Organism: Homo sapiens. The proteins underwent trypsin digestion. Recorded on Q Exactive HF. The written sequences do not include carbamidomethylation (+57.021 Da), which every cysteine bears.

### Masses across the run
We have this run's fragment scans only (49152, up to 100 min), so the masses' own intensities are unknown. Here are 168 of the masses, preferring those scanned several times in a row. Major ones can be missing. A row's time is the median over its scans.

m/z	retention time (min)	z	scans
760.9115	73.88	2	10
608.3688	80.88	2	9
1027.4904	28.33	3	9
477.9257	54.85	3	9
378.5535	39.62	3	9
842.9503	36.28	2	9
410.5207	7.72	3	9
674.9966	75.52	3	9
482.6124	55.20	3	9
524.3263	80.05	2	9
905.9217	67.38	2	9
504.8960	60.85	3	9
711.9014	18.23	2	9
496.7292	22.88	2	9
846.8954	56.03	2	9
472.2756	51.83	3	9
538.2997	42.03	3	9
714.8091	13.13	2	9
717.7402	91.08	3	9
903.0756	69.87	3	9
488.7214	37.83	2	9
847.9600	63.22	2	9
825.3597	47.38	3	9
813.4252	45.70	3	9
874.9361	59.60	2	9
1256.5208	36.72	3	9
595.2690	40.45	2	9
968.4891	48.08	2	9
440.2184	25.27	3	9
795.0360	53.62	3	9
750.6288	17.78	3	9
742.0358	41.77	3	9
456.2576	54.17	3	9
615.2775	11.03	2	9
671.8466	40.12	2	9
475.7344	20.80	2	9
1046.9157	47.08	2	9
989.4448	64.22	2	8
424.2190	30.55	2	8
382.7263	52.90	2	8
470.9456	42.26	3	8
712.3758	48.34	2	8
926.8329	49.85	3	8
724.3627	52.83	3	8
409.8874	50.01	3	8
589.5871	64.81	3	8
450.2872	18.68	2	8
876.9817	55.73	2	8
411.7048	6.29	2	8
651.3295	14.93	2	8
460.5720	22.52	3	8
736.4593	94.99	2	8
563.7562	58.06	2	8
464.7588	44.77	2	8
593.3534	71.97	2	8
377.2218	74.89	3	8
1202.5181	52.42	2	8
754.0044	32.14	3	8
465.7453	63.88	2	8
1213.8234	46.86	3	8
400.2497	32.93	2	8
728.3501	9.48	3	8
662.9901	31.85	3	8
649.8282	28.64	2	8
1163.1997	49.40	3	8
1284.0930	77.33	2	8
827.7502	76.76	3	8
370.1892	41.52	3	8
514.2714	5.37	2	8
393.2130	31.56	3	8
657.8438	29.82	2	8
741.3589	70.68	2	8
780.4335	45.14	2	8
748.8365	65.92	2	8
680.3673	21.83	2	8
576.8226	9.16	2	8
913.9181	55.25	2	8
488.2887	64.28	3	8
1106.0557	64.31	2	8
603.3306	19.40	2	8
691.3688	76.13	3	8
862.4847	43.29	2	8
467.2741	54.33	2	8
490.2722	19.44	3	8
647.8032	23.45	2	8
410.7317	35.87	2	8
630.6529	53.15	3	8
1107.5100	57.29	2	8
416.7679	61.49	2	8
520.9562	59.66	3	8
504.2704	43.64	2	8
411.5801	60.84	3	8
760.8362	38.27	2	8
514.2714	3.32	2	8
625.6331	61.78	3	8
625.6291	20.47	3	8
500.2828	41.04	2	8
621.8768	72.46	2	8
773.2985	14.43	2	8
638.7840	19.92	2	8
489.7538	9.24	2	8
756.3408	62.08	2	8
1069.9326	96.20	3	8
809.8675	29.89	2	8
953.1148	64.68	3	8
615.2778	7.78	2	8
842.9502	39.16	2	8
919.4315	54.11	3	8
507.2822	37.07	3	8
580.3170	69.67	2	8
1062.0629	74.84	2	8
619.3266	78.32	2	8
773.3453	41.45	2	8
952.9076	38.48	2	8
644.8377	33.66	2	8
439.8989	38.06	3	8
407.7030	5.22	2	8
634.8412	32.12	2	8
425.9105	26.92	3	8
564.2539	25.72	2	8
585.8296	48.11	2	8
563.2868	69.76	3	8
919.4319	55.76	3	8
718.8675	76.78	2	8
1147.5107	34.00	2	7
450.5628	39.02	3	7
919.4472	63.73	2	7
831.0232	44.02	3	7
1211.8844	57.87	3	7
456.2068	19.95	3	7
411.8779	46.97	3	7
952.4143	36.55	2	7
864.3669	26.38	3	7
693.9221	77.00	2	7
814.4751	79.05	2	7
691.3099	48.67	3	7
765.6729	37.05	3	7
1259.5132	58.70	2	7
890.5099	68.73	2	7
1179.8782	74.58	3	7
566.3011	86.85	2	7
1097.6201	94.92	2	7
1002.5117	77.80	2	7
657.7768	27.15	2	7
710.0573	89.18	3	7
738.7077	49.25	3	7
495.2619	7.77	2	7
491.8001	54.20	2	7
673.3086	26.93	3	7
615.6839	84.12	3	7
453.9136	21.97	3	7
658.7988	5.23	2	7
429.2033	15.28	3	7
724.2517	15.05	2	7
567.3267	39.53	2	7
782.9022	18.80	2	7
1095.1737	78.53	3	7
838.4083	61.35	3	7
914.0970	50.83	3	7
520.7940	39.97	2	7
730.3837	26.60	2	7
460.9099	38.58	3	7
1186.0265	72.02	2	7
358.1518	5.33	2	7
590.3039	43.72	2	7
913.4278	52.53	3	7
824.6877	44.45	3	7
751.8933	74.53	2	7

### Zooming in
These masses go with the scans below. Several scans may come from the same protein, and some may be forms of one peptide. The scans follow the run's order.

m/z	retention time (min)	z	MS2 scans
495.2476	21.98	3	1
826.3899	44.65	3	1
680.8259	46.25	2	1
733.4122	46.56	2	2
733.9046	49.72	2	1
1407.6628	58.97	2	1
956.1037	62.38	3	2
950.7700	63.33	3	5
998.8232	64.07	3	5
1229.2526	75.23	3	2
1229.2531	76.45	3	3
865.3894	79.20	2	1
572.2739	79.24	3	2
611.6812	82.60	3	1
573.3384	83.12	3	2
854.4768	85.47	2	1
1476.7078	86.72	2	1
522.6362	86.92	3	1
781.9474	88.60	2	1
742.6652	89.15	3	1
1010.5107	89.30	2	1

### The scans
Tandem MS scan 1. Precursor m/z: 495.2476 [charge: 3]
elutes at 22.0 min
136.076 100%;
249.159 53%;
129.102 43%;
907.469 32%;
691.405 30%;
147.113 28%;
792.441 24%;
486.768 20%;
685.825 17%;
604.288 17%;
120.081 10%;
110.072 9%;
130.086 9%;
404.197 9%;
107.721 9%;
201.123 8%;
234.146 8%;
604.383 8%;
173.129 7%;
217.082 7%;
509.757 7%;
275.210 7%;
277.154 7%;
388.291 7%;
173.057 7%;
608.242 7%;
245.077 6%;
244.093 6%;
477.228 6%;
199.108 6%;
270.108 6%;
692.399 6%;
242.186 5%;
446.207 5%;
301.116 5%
Proposed sequence: IYGNQ[Deamidated]DTSSQ[Deamidated]LKK
Probability correct: 0.50
Could also be: IYGN[Deamidated]QDTSSQ[Deamidated]LKK (0.50)
The site of the modification is ambiguous.
From: Inter-alpha-trypsin inhibitor heavy chain H2 (ITIH2, P19823)
Ion assignments for the leading candidate: 129.102 [y_1-H2O+], 130.086 [y_1-NH3+], 136.076 [Y immonium], 147.113 [y_1+], 217.082 [int(DT)], 242.186 [int(LK)], 244.093 [int(NQ[Deamidated])], 245.077 [int(Q[Deamidated]D)], 249.159 [a_2+], 275.210 [y_2+], 277.154 [b_2+], 301.116 [int(GNQ[Deamidated])], 388.291 [y_3+], 509.757 [y_9-H2O++], 604.288 [y_11++], 685.825 [y_12++], 691.405 [y_6+], 792.441 [y_7+], 907.469 [y_8+]

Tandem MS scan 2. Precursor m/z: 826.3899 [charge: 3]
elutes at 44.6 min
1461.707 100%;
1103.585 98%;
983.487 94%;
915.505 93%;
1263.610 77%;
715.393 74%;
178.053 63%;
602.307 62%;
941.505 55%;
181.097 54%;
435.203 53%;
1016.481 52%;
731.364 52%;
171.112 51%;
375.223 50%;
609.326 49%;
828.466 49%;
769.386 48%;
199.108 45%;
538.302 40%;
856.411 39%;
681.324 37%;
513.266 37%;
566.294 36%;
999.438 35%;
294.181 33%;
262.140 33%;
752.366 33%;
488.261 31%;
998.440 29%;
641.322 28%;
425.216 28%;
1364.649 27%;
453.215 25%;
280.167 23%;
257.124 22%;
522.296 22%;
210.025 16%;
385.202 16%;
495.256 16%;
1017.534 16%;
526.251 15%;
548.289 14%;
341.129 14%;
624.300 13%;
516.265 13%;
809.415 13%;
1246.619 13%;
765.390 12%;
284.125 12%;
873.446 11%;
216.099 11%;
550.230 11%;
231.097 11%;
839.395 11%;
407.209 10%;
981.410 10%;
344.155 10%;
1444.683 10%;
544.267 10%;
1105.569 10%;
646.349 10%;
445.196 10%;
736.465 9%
Proposed sequence: PTVSQQQSCPTCSTSLLNGHFK
Probability correct: 0.99
Could also be: none close
From: Inter-alpha-trypsin inhibitor heavy chain H1 (ITIH1, P19827)
Ion assignments: 171.112 [a_2+], 181.097 [b_2-H2O+], 199.108 [b_2+], 216.099 [int(SQ)], 257.124 [int(QQ)], 280.167 [b_3-H2O+], 294.181 [y_2+], 344.155 [int(SQQ)], 385.202 [b_4+], 488.261 [y_4+], 495.256 [b_5-H2O+], 513.266 [b_5+], 602.307 [y_5+], 624.300 [b_6-NH3+], 641.322 [b_6+], 715.393 [y_6+], 731.364 [y_13++], 752.366 [b_7-NH3+], 769.386 [b_7+], 828.466 [y_7+], 839.395 [b_8-NH3+], 856.411 [b_8+], 915.505 [y_8+], 998.440 [b_9-H2O+], 999.438 [b_9-NH3+], 1103.585 [y_10+], 1263.610 [y_11+], 1364.649 [y_12+], 1444.683 [y_13-NH3+], 1461.707 [y_13+]

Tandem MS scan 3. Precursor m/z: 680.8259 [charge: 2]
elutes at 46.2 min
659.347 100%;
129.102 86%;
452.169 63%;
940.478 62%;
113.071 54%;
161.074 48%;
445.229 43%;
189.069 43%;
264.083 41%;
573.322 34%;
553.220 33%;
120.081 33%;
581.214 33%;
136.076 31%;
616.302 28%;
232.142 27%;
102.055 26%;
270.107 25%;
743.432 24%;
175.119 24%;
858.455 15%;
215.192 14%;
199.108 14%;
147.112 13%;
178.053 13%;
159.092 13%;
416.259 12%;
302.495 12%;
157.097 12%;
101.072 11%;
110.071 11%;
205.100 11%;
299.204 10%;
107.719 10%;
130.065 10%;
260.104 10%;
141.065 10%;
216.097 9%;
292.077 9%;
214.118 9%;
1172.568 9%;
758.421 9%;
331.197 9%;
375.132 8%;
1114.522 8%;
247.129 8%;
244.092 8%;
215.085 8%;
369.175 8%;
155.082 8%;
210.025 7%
Proposed sequence: GMADQDGLKPTID
Probability correct: 0.99
Could also be: none close
From: Inter-alpha-trypsin inhibitor heavy chain H1 (ITIH1, P19827)
Ion assignments: 101.072 [Q immonium], 161.074 [a_2+], 189.069 [b_2+], 247.129 [y_2+], 260.104 [b_3+], 375.132 [b_4+], 445.229 [y_4+], 573.322 [y_5+], 743.432 [y_7+], 858.455 [y_8+], 1114.522 [b_11+], 1172.568 [y_11+]

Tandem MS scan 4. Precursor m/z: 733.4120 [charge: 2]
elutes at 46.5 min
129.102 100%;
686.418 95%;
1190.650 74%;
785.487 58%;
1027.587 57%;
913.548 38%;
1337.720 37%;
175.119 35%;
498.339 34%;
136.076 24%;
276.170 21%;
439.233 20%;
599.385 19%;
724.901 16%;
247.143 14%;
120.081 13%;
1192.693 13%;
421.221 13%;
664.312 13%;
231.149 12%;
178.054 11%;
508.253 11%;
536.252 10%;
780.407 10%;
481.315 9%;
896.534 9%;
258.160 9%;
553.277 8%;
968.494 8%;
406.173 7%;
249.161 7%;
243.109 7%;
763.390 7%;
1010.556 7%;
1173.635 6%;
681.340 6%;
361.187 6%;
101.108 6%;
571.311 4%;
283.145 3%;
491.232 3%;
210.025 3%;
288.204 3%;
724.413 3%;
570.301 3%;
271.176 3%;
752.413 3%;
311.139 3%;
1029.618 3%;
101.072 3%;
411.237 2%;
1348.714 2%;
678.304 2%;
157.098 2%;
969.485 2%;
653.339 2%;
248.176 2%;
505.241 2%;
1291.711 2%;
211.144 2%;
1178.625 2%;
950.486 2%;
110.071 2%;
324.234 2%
Proposed sequence: KFYNQVSTPLLR
Probability correct: 0.99
Could also be: none close
From: Inter-alpha-trypsin inhibitor heavy chain H2 (ITIH2, P19823)
Ion assignments: 101.072 [Q immonium], 101.108 [a_1+], 120.081 [F immonium], 136.076 [Y immonium], 175.119 [y_1+], 211.144 [int(PL)], 243.109 [int(NQ)], 248.176 [a_2+], 258.160 [b_2-H2O+], 271.176 [y_2-NH3+], 276.170 [b_2+], 283.145 [int(FY-CO)], 288.204 [y_2+], 311.139 [int(FY)], 406.173 [int(YNQ)], 411.237 [a_3+], 421.221 [b_3-H2O+], 439.233 [b_3+], 481.315 [y_4-NH3+], 498.339 [y_4+], 505.241 [int(YNQV)], 536.252 [b_4-NH3+], 553.277 [b_4+], 599.385 [y_5+], 653.339 [a_5+], 664.312 [b_5-NH3+], 681.340 [b_5+], 686.418 [y_6+], 724.413 [parent-H2O++], 724.901 [parent-NH3++], 752.413 [a_6+], 780.407 [b_6+], 785.487 [y_7+], 913.548 [y_8+], 968.494 [b_8+], 1010.556 [y_9-NH3+], 1027.587 [y_9+], 1173.635 [y_10-NH3+], 1178.625 [b_10+], 1190.650 [y_10+], 1291.711 [b_11+], 1337.720 [y_11+]

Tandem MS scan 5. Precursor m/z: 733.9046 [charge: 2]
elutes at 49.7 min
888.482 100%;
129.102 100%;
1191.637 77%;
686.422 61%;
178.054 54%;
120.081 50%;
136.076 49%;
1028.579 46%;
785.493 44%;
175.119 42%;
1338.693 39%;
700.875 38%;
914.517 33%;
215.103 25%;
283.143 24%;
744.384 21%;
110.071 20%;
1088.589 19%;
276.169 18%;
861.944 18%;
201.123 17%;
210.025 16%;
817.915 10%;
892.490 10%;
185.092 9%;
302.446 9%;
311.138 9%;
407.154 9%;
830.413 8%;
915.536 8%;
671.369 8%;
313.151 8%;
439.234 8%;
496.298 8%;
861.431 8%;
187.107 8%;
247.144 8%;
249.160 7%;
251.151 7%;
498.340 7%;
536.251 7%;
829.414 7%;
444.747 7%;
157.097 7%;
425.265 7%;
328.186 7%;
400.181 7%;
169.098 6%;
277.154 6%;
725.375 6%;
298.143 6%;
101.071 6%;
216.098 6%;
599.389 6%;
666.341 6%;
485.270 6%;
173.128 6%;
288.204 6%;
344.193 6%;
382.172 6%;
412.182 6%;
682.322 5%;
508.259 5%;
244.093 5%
Relative to scan 4, the neutral mass is about 0.99 Da heavier. Recurring here: scan 4's b_2+, b_3+, y_1+, y_2+, y_4+, y_5+, y_6+ and y_7+. Moved by the same mass: scan 4's b_5+ to 682.322, y_8+ to 914.517, y_9+ to 1028.579, y_10+ to 1191.637, y_11+ to 1338.693.
Proposed sequence: KFYNQ[Deamidated]VSTPLLR
Probability correct: 0.98
Could also be: none close
From: Inter-alpha-trypsin inhibitor heavy chain H2 (ITIH2, P19823)
Ion assignments: 120.081 [F immonium], 136.076 [Y immonium], 169.098 [int(VS-H2O)], 175.119 [y_1+], 187.107 [int(VS)], 216.098 [int(NQ[Deamidated]-CO)], 244.093 [int(NQ[Deamidated])], 276.169 [b_2+], 283.143 [int(FY-CO)], 288.204 [y_2+], 311.138 [int(FY)], 407.154 [int(YNQ[Deamidated])], 439.234 [b_3+], 498.340 [y_4+], 536.251 [b_4-NH3+], 599.389 [y_5+], 682.322 [b_5+], 686.422 [y_6+], 785.493 [y_7+], 914.517 [y_8+], 1028.579 [y_9+], 1191.637 [y_10+], 1338.693 [y_11+]

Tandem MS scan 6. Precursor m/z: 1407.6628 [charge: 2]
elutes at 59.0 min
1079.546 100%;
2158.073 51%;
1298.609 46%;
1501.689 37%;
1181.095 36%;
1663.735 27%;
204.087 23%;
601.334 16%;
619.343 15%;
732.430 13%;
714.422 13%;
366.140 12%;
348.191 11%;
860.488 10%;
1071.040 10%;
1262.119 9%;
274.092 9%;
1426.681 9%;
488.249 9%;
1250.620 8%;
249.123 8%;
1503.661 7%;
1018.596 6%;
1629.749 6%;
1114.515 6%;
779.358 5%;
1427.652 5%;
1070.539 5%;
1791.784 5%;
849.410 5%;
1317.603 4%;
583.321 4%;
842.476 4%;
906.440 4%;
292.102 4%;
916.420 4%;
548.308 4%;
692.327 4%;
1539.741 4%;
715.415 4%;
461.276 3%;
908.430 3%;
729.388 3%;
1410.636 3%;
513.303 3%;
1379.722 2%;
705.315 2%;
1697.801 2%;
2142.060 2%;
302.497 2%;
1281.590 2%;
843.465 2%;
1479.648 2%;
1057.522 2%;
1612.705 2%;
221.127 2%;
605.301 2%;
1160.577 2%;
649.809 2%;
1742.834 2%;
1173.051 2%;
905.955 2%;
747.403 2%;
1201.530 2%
Proposed sequence: TFVLSALQPSPTHSSSNTQR, carrying O-linked sugar of composition HexNAc1Hex1NeuAc1 (+656.228 Da) at an undetermined site
Probability correct: 0.90
Could also be: none close
From: Inter-alpha-trypsin inhibitor heavy chain H1 (ITIH1, P19827)
Ion assignments: 204.087 [ox HexNAc], 221.127 [a_2+], 249.123 [b_2+], 274.092 [ox NeuAc-H2O], 292.102 [ox NeuAc], 348.191 [b_3+], 366.140 [ox HexHexNAc], 461.276 [b_4+], 548.308 [b_5+], 601.334 [b_6-H2O+], 605.301 [y_5+], 619.343 [b_6+], 649.809 [y_12++], 692.327 [y_6+], 705.315 [y_13-NH3++], 714.422 [b_7-H2O+], 732.430 [b_7+], 779.358 [y_7+], 842.476 [b_8-H2O+], 843.465 [b_8-NH3+], 849.410 [y_16++], 860.488 [b_8+], 905.955 [y_17++], 916.420 [y_8+], 1079.546 [Y0++], 1114.515 [y_10+], 1181.095 [Y1++], 1281.590 [y_12-NH3+], 1298.609 [y_12+], 1379.722 [b_13+], 1426.681 [y_13+], 1539.741 [y_14+], 1697.801 [y_16+], 2158.073 [Y0+]

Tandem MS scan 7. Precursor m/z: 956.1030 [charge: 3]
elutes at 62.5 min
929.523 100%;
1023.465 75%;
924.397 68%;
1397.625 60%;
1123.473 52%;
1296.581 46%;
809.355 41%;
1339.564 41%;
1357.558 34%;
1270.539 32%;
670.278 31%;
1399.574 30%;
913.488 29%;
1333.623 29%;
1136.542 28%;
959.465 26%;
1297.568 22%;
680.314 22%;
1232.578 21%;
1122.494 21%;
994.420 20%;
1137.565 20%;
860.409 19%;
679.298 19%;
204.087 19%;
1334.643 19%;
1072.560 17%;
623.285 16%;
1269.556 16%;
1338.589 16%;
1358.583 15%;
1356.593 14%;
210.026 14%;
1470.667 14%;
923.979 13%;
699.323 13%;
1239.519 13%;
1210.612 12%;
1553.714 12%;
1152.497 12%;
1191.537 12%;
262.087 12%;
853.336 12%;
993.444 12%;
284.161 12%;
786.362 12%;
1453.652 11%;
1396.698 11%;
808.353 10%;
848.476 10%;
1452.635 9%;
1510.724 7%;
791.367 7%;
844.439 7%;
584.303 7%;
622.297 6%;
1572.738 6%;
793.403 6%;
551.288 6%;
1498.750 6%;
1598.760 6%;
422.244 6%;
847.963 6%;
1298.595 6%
Proposed sequence: ADVQAHGEGQEFSITCLVDEEEM[Oxidation]KK
Probability correct: 0.99
Could also be: none close
From: Inter-alpha-trypsin inhibitor heavy chain H1 (ITIH1, P19827)
Ion assignments: 262.087 [int(TC)], 422.244 [y_3+], 551.288 [y_4+], 622.297 [b_6+], 670.278 [b_13-NH3++], 699.323 [y_11++], 791.367 [y_6-H2O+], 808.353 [b_8+], 809.355 [y_6+], 924.397 [y_7+], 959.465 [y_8-CH4SO+], 993.444 [b_10+], 1023.465 [y_8+], 1072.560 [y_9-CH4SO+], 1122.494 [b_11+], 1136.542 [y_9+], 1191.537 [y_20++], 1269.556 [b_12+], 1296.581 [y_10+], 1338.589 [b_13-H2O+], 1339.564 [b_13-NH3+], 1356.593 [b_13+], 1397.625 [y_11+], 1452.635 [b_14-NH3+], 1510.724 [y_12+], 1553.714 [b_15-NH3+]

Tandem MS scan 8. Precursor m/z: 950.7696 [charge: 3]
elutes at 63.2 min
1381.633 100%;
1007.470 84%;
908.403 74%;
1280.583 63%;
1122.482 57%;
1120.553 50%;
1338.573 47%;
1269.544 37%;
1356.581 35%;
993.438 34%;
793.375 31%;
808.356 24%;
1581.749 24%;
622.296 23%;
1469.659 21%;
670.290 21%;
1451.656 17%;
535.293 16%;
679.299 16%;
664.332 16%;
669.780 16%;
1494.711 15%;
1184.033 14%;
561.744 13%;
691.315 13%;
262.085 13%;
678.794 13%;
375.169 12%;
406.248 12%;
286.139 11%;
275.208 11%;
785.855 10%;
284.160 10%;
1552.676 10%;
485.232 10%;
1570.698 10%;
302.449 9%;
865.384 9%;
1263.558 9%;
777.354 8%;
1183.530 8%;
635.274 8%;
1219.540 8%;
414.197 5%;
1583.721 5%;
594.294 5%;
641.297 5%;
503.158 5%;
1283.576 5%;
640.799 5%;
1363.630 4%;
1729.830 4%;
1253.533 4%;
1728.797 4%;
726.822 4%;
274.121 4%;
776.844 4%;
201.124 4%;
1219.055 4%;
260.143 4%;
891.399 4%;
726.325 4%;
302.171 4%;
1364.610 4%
Against scan 7, the neutral mass is about 16.00 Da lighter. Recurring here: scan 7's b_6+, b_8+, b_10+, b_11+, b_12+ and b_13+. Moved by the same mass: scan 7's y_3+ to 406.248, y_4+ to 535.293, y_7+ to 908.403, y_8+ to 1007.470, y_9+ to 1120.553.
Proposed sequence: ADVQAHGEGQEFSITCLVDEEEMKK
Probability correct: 0.99
Could also be: none close
From: Inter-alpha-trypsin inhibitor heavy chain H1 (ITIH1, P19827)
Ion assignments: 201.124 [int(SI)], 260.143 [int(MK)], 262.085 [int(TC)], 274.121 [int(CL)], 275.208 [y_2+], 284.160 [int(SIT-H2O)], 286.139 [b_3+], 302.171 [int(SIT)], 375.169 [int(ITC)], 406.248 [y_3+], 414.197 [b_4+], 485.232 [b_5+], 503.158 [int(DEEE)], 535.293 [y_4+], 561.744 [b_11++], 594.294 [a_6+], 622.296 [b_6+], 635.274 [b_12++], 640.799 [y_10++], 641.297 [y_10++ isotope], 664.332 [y_5+], 669.780 [b_13-H2O++], 678.794 [b_13++], 679.299 [b_13++ isotope], 691.315 [y_11++], 726.325 [b_14-H2O++], 726.822 [b_14-NH3++], 776.844 [b_15-H2O++], 777.354 [b_15-NH3++], 785.855 [b_15++], 793.375 [y_6+], 808.356 [b_8+], 865.384 [b_9+], 908.403 [y_7+], 993.438 [b_10+], 1007.470 [y_8+], 1120.553 [y_9+], 1122.482 [b_11+], 1183.530 [y_20++], 1184.033 [y_20++ isotope], 1219.055 [y_21++], 1263.558 [y_10-NH3+], 1269.544 [b_12+], 1280.583 [y_10+], 1338.573 [b_13-H2O+], 1356.581 [b_13+], 1363.630 [y_11-H2O+], 1364.610 [y_11-NH3+], 1381.633 [y_11+], 1451.656 [b_14-H2O+], 1469.659 [b_14+], 1494.711 [y_12+], 1570.698 [b_15+], 1581.749 [y_13+], 1728.797 [y_14+]

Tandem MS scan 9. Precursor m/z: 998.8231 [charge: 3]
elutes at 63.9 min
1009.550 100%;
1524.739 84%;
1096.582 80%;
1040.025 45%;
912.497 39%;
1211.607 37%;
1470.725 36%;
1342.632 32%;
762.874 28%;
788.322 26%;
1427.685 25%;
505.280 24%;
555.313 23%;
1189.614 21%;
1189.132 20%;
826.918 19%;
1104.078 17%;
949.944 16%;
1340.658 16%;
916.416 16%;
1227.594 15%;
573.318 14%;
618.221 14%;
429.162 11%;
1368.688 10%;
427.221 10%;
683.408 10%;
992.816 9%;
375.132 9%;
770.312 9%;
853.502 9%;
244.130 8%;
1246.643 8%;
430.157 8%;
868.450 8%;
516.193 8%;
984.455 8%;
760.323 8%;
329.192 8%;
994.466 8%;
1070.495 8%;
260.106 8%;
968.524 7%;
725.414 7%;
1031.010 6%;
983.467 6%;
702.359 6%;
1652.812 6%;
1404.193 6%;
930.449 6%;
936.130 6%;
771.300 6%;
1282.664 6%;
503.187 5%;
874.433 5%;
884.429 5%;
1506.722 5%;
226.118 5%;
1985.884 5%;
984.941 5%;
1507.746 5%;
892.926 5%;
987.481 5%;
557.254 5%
Proposed sequence: GMADQDGLKPTIDKPSEDSPPLEMLGPR
Probability correct: 0.99
Could also be: none close
From: Inter-alpha-trypsin inhibitor heavy chain H1 (ITIH1, P19827)
Ion assignments: 244.130 [int(DK)], 260.106 [b_3+], 329.192 [y_3+], 375.132 [b_4+], 427.221 [int(PTID)], 429.162 [int(PSED)], 430.157 [int(ADQD)], 503.187 [b_5+], 505.280 [y_9++], 516.193 [int(PSEDS)], 555.313 [int(PTIDK)], 573.318 [y_5+], 618.221 [b_6+], 702.359 [y_6+], 762.874 [y_14++], 770.312 [b_8-H2O+], 771.300 [b_8-NH3+], 788.322 [b_8+], 826.918 [y_15++], 884.429 [y_16++], 912.497 [y_8+], 916.416 [b_9+], 936.130 [y_26+++], 949.944 [b_18++], 984.455 [b_19-H2O++], 984.941 [b_19-NH3++], 992.816 [parent-H2O+++], 1009.550 [y_9+], 1031.010 [y_19-H2O++], 1040.025 [y_19++], 1096.582 [y_10+], 1104.078 [y_20++], 1189.132 [y_22++], 1211.607 [y_11+], 1227.594 [b_12+], 1246.643 [y_23++], 1340.658 [y_12+], 1342.632 [b_13+], 1427.685 [y_13+], 1470.725 [b_14+], 1506.722 [y_14-H2O+], 1524.739 [y_14+], 1652.812 [y_15+], 1985.884 [b_19+]

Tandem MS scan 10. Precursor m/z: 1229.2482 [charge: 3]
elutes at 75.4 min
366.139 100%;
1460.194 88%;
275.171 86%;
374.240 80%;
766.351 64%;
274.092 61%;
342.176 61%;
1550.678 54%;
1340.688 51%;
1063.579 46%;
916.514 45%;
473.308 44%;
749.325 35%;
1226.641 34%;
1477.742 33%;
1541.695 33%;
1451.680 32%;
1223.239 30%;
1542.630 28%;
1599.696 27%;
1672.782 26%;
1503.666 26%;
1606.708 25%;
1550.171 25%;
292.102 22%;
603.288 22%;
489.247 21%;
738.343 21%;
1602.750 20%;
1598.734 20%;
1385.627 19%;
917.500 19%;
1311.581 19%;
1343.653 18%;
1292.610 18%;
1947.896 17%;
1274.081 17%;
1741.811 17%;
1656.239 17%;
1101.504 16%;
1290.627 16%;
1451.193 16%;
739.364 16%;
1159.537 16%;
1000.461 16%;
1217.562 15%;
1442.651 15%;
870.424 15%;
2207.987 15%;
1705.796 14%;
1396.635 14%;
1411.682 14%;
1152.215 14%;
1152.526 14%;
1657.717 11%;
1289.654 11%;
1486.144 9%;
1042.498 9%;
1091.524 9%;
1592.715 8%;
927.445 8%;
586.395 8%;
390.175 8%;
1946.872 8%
Proposed sequence: NVQFNYPHTSVTDVTQNN[Deamidated]FHNYFGGSEIVVAGK via the M+1 peak
Probability correct: 0.90
Could also be: none close
From: Inter-alpha-trypsin inhibitor heavy chain H2 (ITIH2, P19823)
Ion assignments: 275.171 [y_3+], 342.176 [b_3+], 374.240 [y_4+], 390.175 [int(QFN)], 473.308 [y_5+], 489.247 [b_4+], 586.395 [y_6+], 603.288 [b_5+], 739.364 [y_14++], 749.325 [b_6-NH3+], 766.351 [b_6+], 870.424 [y_16++], 916.514 [y_10+], 927.445 [y_17++], 1000.461 [b_8+], 1063.579 [y_11+], 1091.524 [y_20++], 1101.504 [b_9+], 1223.239 [parent-NH3+++], 1226.641 [y_12+], 1292.610 [y_24++], 1311.581 [b_22++], 1340.688 [y_13+], 1411.682 [y_26++], 1451.193 [y_27-H2O++], 1451.680 [y_27-NH3++], 1460.194 [y_27++], 1477.742 [y_14+], 1503.666 [b_13+], 1541.695 [b_27-NH3++], 1550.171 [b_27++], 1550.678 [b_27++ isotope], 1598.734 [y_29++], 1602.750 [b_14+], 1606.708 [b_28++], 1656.239 [b_29++], 1705.796 [b_30++], 2207.987 [b_19+]

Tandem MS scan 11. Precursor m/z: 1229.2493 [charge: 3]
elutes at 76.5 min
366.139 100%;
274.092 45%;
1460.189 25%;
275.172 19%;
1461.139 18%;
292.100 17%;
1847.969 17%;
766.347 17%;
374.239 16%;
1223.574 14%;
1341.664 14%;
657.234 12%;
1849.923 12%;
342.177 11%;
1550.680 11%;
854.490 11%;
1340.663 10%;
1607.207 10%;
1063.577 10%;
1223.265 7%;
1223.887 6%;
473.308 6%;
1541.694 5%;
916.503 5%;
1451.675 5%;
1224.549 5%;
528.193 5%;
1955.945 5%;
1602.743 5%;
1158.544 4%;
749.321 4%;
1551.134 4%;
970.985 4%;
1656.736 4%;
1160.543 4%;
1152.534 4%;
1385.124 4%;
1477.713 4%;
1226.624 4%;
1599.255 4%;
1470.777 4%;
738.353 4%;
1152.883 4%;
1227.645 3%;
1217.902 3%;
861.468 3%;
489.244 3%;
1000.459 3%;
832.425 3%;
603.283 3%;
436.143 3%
Proposed sequence: NVQFNYPHTSVTDVTQNNFHN[Deamidated]YFGGSEIVVAGK via the M+1 peak
Probability correct: 0.75
Could also be: NVQFNYPHTSVTDVTQ[Deamidated]NNFHNYFGGSEIVVAGK via the M+1 peak (0.05); another sequence or form (0.20)
From: Inter-alpha-trypsin inhibitor heavy chain H2 (ITIH2, P19823), if the peptide is right
Ion assignments for the leading candidate: 275.172 [y_3+], 342.177 [b_3+], 374.239 [y_4+], 473.308 [y_5+], 489.244 [b_4+], 603.283 [b_5+], 738.353 [a_6+], 749.321 [b_6-NH3+], 766.347 [b_6+], 916.503 [y_10+], 1000.459 [b_8+], 1063.577 [y_11+], 1226.624 [y_12+], 1341.664 [y_13+], 1385.124 [b_23++], 1451.675 [y_27-NH3++], 1460.189 [y_27++], 1602.743 [b_14+]

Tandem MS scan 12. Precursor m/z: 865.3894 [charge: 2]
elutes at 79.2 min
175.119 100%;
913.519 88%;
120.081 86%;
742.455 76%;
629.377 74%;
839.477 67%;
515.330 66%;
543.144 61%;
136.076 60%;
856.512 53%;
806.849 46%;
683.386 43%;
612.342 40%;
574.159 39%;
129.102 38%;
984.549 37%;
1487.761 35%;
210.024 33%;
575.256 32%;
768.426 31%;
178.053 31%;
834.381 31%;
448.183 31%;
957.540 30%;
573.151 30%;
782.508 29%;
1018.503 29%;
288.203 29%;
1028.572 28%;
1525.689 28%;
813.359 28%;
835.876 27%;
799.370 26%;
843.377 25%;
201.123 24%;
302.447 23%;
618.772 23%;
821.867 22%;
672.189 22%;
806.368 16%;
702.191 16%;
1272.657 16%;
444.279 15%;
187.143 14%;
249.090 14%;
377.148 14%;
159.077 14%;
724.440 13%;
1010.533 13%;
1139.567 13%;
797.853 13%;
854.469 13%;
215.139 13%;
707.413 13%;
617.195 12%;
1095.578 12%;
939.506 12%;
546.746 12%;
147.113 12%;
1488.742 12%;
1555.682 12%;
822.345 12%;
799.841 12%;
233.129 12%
Proposed sequence: GFSLDEATNLNGGLLR plus an iron(III) ion in place of three protons (+52.911 Da), site not determined
Probability correct: 0.90
Could also be: none close
From: Inter-alpha-trypsin inhibitor heavy chain H1 (ITIH1, P19827)
Ion assignments: 120.081 [F immonium], 175.119 [y_1+], 288.203 [y_2+], 515.330 [y_5+], 573.151 [b_5+], 612.342 [y_6-NH3+], 629.377 [y_6+], 702.191 [b_6+], 742.455 [y_7+], 839.477 [y_8-NH3+], 856.512 [y_8+], 957.540 [y_9+], 1028.572 [y_10+], 1525.689 [y_14+], 1555.682 [b_15+]

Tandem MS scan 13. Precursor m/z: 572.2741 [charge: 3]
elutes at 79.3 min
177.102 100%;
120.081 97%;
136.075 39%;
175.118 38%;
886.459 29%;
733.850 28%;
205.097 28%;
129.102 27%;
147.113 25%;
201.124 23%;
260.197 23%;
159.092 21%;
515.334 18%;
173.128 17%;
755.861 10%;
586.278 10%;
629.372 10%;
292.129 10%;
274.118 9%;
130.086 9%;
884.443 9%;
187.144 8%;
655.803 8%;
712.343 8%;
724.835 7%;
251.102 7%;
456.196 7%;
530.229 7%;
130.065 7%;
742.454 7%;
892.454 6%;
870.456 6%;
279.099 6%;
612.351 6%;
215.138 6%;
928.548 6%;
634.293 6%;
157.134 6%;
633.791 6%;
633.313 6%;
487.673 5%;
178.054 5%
Proposed sequence: GFSLDEATNLNGGLLR + a calcium ion in place of two protons (+37.947 Da) (site open)
Probability correct: 0.40
Could also be: another sequence or form (0.60)
From: Inter-alpha-trypsin inhibitor heavy chain H1 (ITIH1, P19827), if the peptide is right
Ion assignments: 120.081 [F immonium], 173.128 [int(SL-CO)], 175.118 [y_1+], 177.102 [a_2+], 201.124 [int(SL)], 205.097 [b_2+], 274.118 [b_3-H2O+], 292.129 [b_3+], 515.334 [y_5+], 612.351 [y_6-NH3+], 629.372 [y_6+], 655.803 [y_12++], 712.343 [y_13++], 742.454 [y_7+], 755.861 [y_14++]

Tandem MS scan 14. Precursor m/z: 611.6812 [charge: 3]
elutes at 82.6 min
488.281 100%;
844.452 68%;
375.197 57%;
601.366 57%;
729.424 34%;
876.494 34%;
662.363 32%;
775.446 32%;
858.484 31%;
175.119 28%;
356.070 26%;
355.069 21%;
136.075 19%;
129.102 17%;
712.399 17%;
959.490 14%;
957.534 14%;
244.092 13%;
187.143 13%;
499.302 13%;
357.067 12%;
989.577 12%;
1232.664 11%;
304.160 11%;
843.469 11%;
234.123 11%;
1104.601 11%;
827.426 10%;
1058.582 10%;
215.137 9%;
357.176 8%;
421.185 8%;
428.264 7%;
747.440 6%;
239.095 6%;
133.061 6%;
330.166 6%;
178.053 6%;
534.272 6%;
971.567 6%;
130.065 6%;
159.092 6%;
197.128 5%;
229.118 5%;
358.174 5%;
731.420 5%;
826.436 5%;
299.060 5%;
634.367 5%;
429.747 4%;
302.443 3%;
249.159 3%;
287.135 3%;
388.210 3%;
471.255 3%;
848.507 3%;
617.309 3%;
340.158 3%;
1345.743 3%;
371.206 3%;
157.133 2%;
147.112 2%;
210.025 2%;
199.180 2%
Proposed sequence: KLWAYLTIN[Deamidated]QLLAER
Probability correct: 0.99
Could also be: none close
From: Inter-alpha-trypsin inhibitor heavy chain H2 (ITIH2, P19823)
Ion assignments: 136.075 [Y immonium], 159.092 [W immonium], 175.119 [y_1+], 187.143 [int(LT-CO)], 197.128 [int(LT-H2O)], 215.137 [int(LT)], 229.118 [int(IN[Deamidated])], 244.092 [int(N[Deamidated]Q)], 287.135 [y_2-NH3+], 304.160 [y_2+], 330.166 [int(TIN[Deamidated])], 357.176 [int(IN[Deamidated]Q)], 358.174 [y_3-NH3+], 371.206 [int(LWA)], 375.197 [y_3+], 421.185 [int(WAY)], 428.264 [b_3+], 429.747 [b_7-H2O++], 471.255 [y_4-NH3+], 488.281 [y_4+], 499.302 [b_4+], 534.272 [int(LWAY)], 601.366 [y_5+], 634.367 [a_5+], 662.363 [b_5+], 712.399 [y_6-NH3+], 729.424 [y_6+], 775.446 [b_6+], 826.436 [y_7-H2O+], 827.426 [y_7-NH3+], 844.452 [y_7+], 858.484 [b_7-H2O+], 876.494 [b_7+], 957.534 [y_8+], 971.567 [b_8-H2O+], 989.577 [b_8+], 1058.582 [y_9+], 1104.601 [b_9+], 1232.664 [b_10+], 1345.743 [b_11+]

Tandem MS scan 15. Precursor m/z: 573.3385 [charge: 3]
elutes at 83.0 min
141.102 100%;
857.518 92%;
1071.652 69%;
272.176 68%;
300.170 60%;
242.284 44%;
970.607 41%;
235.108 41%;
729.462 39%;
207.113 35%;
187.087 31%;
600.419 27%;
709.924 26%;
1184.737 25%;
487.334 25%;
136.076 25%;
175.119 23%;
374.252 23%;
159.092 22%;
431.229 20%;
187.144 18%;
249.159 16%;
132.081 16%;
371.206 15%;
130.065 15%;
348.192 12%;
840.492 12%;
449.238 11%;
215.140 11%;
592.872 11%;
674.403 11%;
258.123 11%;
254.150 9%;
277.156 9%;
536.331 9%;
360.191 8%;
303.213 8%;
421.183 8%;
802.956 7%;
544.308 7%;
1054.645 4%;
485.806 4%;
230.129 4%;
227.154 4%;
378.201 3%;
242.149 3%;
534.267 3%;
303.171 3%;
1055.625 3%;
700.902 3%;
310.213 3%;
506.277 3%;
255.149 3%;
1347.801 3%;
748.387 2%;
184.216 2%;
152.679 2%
Proposed sequence: LWAYLTIQELLAKR
Probability correct: 0.99
Could also be: none close
From: Inter-alpha-trypsin inhibitor heavy chain H1 (ITIH1, P19827)
Ion assignments: 136.076 [Y immonium], 159.092 [W immonium], 175.119 [y_1+], 187.144 [int(LT-CO)], 207.113 [int(AY-CO)], 215.140 [int(LT)], 230.129 [int(WA-CO)], 235.108 [int(AY)], 242.149 [int(IQ)], 249.159 [int(YL-CO)], 258.123 [int(WA)], 272.176 [a_2+], 277.156 [int(YL)], 300.170 [b_2+], 303.213 [y_2+], 348.192 [int(AYL)], 360.191 [int(YLT-H2O)], 371.206 [b_3+], 374.252 [y_3+], 378.201 [int(YLT)], 449.238 [int(AYLT)], 485.806 [y_8++], 487.334 [y_4+], 506.277 [a_4+], 534.267 [b_4+], 536.331 [y_9++], 592.872 [y_10++], 600.419 [y_5+], 674.403 [y_11++], 709.924 [y_12++], 729.462 [y_6+], 802.956 [y_13++], 840.492 [y_7-NH3+], 857.518 [y_7+], 970.607 [y_8+], 1071.652 [y_9+], 1184.737 [y_10+], 1347.801 [y_11+]

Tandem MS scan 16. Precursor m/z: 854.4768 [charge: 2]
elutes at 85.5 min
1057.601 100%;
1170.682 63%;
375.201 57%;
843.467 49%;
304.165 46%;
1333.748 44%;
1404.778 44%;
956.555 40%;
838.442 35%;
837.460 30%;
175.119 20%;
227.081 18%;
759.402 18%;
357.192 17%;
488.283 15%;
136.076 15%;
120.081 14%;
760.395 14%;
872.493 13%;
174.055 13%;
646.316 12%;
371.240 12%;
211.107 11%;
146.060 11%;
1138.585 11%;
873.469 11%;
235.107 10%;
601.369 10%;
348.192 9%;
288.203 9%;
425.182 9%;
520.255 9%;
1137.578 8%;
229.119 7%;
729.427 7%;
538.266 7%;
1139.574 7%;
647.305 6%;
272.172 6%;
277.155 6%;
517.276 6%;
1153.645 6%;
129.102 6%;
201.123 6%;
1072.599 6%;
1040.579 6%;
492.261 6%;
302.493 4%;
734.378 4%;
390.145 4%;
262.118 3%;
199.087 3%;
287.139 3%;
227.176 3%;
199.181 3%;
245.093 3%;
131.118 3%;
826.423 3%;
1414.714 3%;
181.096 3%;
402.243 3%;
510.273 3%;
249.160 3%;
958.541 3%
Relative to scan 14, this peptide measures about 125.08 Da lighter. The peaks in common include that scan's y_1+, y_4+, y_5+ and y_6+.
Proposed sequence: LW[Trp->Kynurenin]AYLTINQLLAER
Probability correct: 0.90
Could also be: none close
From: Inter-alpha-trypsin inhibitor heavy chain H2 (ITIH2, P19823)
Ion assignments: 136.076 [Y immonium], 175.119 [y_1+], 199.181 [int(LL-CO)], 227.176 [int(LL)], 235.107 [int(AY)], 249.160 [int(YL-CO)], 262.118 [int(W[Trp->Kynurenin]A)], 277.155 [int(YL)], 287.139 [y_2-NH3+], 304.165 [b_2+], 348.192 [int(AYL)], 357.192 [b_3-H2O+], 375.201 [b_3+], 425.182 [int(W[Trp->Kynurenin]AY)], 488.283 [y_4+], 510.273 [a_4+], 520.255 [b_4-H2O+], 538.266 [b_4+], 601.369 [y_5+], 729.427 [y_6+], 734.378 [b_6-H2O+], 843.467 [y_7+], 956.555 [y_8+], 1040.579 [y_9-NH3+], 1057.601 [y_9+], 1153.645 [y_10-NH3+], 1170.682 [y_10+], 1333.748 [b_11+], 1404.778 [b_12+]

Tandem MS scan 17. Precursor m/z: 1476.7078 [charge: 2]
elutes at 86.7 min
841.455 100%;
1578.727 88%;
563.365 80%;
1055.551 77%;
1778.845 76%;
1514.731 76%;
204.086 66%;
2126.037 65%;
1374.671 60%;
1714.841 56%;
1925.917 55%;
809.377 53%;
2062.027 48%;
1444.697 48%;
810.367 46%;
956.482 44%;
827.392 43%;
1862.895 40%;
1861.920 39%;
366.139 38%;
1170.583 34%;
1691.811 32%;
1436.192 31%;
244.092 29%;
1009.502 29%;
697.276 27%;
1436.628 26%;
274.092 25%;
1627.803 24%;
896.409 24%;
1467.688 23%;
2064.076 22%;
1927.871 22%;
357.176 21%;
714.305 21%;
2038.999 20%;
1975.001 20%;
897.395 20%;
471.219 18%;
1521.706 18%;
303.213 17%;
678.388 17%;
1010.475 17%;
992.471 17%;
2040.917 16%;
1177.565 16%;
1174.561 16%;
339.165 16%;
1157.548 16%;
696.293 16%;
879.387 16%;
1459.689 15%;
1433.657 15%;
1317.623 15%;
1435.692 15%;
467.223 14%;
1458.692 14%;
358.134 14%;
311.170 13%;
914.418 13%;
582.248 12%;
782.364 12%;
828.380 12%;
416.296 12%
Proposed sequence: ENIQDNISLFSLGM[Oxidation]GFDVDYDFLKR
Probability correct: 0.99
Could also be: none close
From: Inter-alpha-trypsin inhibitor heavy chain H2 (ITIH2, P19823)
Ion assignments: 244.092 [b_2+], 303.213 [y_2+], 339.165 [b_3-H2O+], 357.176 [b_3+], 358.134 [int(QDN)], 416.296 [y_3+], 467.223 [b_4-H2O+], 471.219 [int(NIQD)], 563.365 [y_4+], 582.248 [b_5-H2O+], 678.388 [y_5+], 696.293 [b_6-H2O+], 697.276 [b_6-NH3+], 714.305 [b_6+], 809.377 [b_7-H2O+], 810.367 [b_7-NH3+], 827.392 [b_7+], 841.455 [y_6+], 896.409 [b_8-H2O+], 897.395 [b_8-NH3+], 914.418 [b_8+], 956.482 [y_7+], 1009.502 [b_9-H2O+], 1010.475 [b_9-NH3+], 1055.551 [y_8+], 1157.548 [b_10-NH3+], 1170.583 [y_9+], 1174.561 [b_10+], 1317.623 [y_10+], 1374.671 [b_12+], 1444.697 [parent-CH4SO++], 1467.688 [parent-H2O++], 1514.731 [y_13-CH4SO+], 1521.706 [y_12+], 1578.727 [b_14+], 1627.803 [y_14-CH4SO+], 1691.811 [y_14+], 1714.841 [y_15-CH4SO+], 1778.845 [y_15+], 1861.920 [y_16-CH4SO+], 1925.917 [y_16+], 1975.001 [y_17-CH4SO+], 2038.999 [y_17+], 2062.027 [y_18-CH4SO+], 2126.037 [y_18+]

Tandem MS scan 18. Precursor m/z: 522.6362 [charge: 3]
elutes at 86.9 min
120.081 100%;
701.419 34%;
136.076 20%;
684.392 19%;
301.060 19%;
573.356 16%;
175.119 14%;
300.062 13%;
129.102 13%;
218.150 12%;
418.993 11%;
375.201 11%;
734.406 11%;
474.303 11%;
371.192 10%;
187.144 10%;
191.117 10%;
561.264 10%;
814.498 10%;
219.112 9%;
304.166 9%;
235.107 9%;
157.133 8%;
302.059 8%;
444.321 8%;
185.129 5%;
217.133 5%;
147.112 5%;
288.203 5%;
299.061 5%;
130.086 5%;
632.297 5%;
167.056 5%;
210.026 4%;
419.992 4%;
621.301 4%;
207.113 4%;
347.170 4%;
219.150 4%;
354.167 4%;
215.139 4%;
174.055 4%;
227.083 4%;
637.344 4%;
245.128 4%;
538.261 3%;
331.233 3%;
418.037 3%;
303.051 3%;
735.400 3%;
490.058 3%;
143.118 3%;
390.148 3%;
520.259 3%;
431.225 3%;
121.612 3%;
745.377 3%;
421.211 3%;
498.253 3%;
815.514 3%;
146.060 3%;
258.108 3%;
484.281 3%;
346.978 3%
Proposed sequence: LW[Trp->Kynurenin]AYLTIQELLAK
Probability correct: 0.85
Could also be: another sequence or form (0.15)
From: Inter-alpha-trypsin inhibitor heavy chain H1 (ITIH1, P19827)
Ion assignments: 129.102 [y_1-H2O+], 130.086 [y_1-NH3+], 136.076 [Y immonium], 147.112 [y_1+], 218.150 [y_2+], 304.166 [b_2+], 331.233 [y_3+], 371.192 [int(IQE)], 375.201 [b_3+], 444.321 [y_4+], 520.259 [b_4-H2O+], 538.261 [b_4+], 573.356 [y_5+], 684.392 [y_6-NH3+], 701.419 [y_6+], 814.498 [y_7+]

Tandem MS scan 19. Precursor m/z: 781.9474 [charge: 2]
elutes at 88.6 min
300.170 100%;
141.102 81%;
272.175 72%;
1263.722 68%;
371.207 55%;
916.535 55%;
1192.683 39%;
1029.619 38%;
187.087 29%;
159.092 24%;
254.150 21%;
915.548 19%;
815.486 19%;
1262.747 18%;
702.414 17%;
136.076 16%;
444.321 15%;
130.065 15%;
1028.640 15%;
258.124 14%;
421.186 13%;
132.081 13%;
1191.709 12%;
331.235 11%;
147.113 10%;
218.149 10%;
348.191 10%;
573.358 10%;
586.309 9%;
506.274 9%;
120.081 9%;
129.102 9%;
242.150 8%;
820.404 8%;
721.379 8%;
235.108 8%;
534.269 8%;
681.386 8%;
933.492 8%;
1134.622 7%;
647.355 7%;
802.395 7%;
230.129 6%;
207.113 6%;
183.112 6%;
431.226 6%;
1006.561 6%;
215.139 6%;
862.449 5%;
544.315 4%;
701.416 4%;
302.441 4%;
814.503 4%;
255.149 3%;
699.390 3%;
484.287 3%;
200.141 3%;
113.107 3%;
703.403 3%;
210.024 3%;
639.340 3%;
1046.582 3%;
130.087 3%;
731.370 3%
Against scan 18, this peptide measures about 3.01 Da lighter. Recurring here: that scan's y_1+, y_2+, y_3+, y_4+ and y_5+.
Proposed sequence: LWAYLTIQ[Deamidated]ELLAK
Probability correct: 0.98
Could also be: none close
From: Inter-alpha-trypsin inhibitor heavy chain H1 (ITIH1, P19827)
Ion assignments: 129.102 [y_1-H2O+], 130.087 [y_1-NH3+], 136.076 [Y immonium], 147.113 [y_1+], 159.092 [W immonium], 200.141 [y_2-H2O+], 207.113 [int(AY-CO)], 215.139 [int(LT)], 218.149 [y_2+], 230.129 [int(WA-CO)], 235.108 [int(AY)], 258.124 [int(WA)], 272.175 [a_2+], 300.170 [b_2+], 331.235 [y_3+], 348.191 [int(AYL)], 371.207 [b_3+], 421.186 [int(WAY)], 444.321 [y_4+], 506.274 [a_4+], 534.269 [b_4+], 573.358 [y_5+], 647.355 [b_5+], 815.486 [y_7+], 916.535 [y_8+], 1029.619 [y_9+], 1192.683 [y_10+], 1263.722 [y_11+]

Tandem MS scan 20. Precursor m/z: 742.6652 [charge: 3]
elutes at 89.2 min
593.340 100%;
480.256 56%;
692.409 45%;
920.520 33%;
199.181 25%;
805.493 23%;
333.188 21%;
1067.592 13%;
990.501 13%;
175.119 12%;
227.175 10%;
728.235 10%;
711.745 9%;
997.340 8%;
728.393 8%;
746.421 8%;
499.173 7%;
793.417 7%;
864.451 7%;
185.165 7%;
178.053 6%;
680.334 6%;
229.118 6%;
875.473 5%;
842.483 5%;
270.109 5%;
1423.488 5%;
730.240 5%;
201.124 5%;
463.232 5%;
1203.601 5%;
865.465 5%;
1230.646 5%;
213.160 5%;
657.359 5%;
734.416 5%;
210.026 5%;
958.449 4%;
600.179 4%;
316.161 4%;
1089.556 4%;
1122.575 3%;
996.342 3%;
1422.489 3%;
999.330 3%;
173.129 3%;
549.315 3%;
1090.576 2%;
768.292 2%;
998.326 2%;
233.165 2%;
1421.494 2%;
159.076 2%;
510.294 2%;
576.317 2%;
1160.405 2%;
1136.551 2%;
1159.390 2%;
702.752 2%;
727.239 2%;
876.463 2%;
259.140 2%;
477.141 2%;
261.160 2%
Proposed sequence: ILGDM[Oxidation]QPGDYFDLVLFGTR + an iron(III) ion in place of three protons (+52.911 Da) (site open)
Probability correct: 0.80
Could also be: ILGDMQP[Oxidation]GDYFDLVLFGTR + an iron(III) ion in place of three protons (+52.911 Da) (site open) (0.10)
The site of the modification is ambiguous.
From: Inter-alpha-trypsin inhibitor heavy chain H1 (ITIH1, P19827)
Ion assignments for the leading candidate: 159.076 [int(GT)], 175.119 [y_1+], 185.165 [int(LV-CO)], 199.181 [a_2+], 201.124 [int(DL-CO)], 213.160 [int(LV)], 227.175 [b_2+], 229.118 [int(DL)], 233.165 [int(LF-CO)], 259.140 [y_2-NH3+], 261.160 [int(LF)], 270.109 [int(PGD)], 316.161 [y_3-NH3+], 333.188 [y_3+], 463.232 [y_4-NH3+], 480.256 [y_4+], 576.317 [y_5-NH3+], 593.340 [y_5+], 692.409 [y_6+], 805.493 [y_7+], 920.520 [y_8+], 996.342 [b_9+], 1067.592 [y_9+], 1159.390 [b_10+], 1230.646 [y_10+], 1421.494 [b_12+], 1422.489 [b_12+ isotope]

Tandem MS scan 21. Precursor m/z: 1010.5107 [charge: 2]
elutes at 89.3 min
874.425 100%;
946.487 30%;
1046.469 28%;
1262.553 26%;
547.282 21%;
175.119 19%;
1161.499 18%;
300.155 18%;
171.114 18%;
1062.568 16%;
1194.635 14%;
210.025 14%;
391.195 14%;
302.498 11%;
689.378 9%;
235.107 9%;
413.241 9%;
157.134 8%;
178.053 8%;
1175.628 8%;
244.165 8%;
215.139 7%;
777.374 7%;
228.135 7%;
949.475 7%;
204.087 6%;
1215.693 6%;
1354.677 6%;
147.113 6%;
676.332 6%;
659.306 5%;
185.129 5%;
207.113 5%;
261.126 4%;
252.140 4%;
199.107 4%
Proposed sequence: ASILIM[Oxidation]LTDGDPTEGVTDR
Probability correct: 0.90
Could also be: none close
From: Inter-alpha-trypsin inhibitor heavy chain H1 (ITIH1, P19827)
Ion assignments: 171.114 [int(PT-CO)], 175.119 [y_1+], 199.107 [int(PT)], 215.139 [int(LT)], 244.165 [a_3+], 261.126 [int(IM[Oxidation])], 391.195 [y_3+], 547.282 [y_5+], 659.306 [y_6-NH3+], 676.332 [y_6+], 777.374 [y_7+], 874.425 [y_8+], 1046.469 [y_10+], 1161.499 [y_11+], 1262.553 [y_12+]

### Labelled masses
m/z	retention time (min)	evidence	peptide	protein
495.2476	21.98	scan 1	IYGNQ[Deamidated]DTSSQ[Deamidated]LKK (site uncertain)	ITIH2
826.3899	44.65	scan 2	PTVSQQQSCPTCSTSLLNGHFK	ITIH1
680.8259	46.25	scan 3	GMADQDGLKPTID	ITIH1
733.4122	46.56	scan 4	KFYNQVSTPLLR	ITIH2
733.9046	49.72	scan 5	KFYNQ[Deamidated]VSTPLLR	ITIH2
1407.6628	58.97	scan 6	TFVLSALQPSPTHSSSNTQR + O-linked sugar of composition HexNAc1Hex1NeuAc1 (+656.228 Da) (site open)	ITIH1
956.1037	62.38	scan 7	ADVQAHGEGQEFSITCLVDEEEM[Oxidation]KK	ITIH1
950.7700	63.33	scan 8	ADVQAHGEGQEFSITCLVDEEEMKK	ITIH1
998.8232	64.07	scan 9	GMADQDGLKPTIDKPSEDSPPLEMLGPR	ITIH1
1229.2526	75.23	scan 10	NVQFNYPHTSVTDVTQNN[Deamidated]FHNYFGGSEIVVAGK via the M+1 peak	ITIH2
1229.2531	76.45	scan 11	NVQFNYPHTSVTDVTQNNFHN[Deamidated]YFGGSEIVVAGK via the M+1 peak (uncertain)	ITIH2, if the peptide is right
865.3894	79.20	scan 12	GFSLDEATNLNGGLLR plus an iron(III) ion in place of three protons (+52.911 Da), site not determined	ITIH1
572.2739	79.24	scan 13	GFSLDEATNLNGGLLR plus a calcium ion in place of two protons (+37.947 Da), site not determined (only a guess)	ITIH1, if the peptide is right
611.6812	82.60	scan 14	KLWAYLTIN[Deamidated]QLLAER	ITIH2
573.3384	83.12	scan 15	LWAYLTIQELLAKR	ITIH1
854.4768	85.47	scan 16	LW[Trp->Kynurenin]AYLTINQLLAER	ITIH2
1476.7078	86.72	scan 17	ENIQDNISLFSLGM[Oxidation]GFDVDYDFLKR	ITIH2
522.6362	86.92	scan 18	LW[Trp->Kynurenin]AYLTIQELLAK	ITIH1
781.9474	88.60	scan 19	LWAYLTIQ[Deamidated]ELLAK	ITIH1
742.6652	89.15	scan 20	ILGDM[Oxidation]QPGDYFDLVLFGTR with an iron(III) ion in place of three protons (+52.911 Da) (unlocalised) (site uncertain)	ITIH1
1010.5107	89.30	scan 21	ASILIM[Oxidation]LTDGDPTEGVTDR	ITIH1

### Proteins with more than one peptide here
- Scans 1, 4, 5, 10, 14, 16 and 17: 6 peptides of Inter-alpha-trypsin inhibitor heavy chain H2 (ITIH2, P19823). These scans cover residues 440-464, 476-532 and 582-596 of its 946 residues. Scan 11 may belong here too.
- Scans 2, 3, 6, 7, 8, 9, 12, 15, 18, 19, 20 and 21: 10 peptides of Inter-alpha-trypsin inhibitor heavy chain H1 (ITIH1, P19827). These scans cover residues 236-257, 318-336, 361-376, 395-413, 525-549, 565-578, 613-640 and 642-661 of its 911 residues. Scan 13 may belong here too.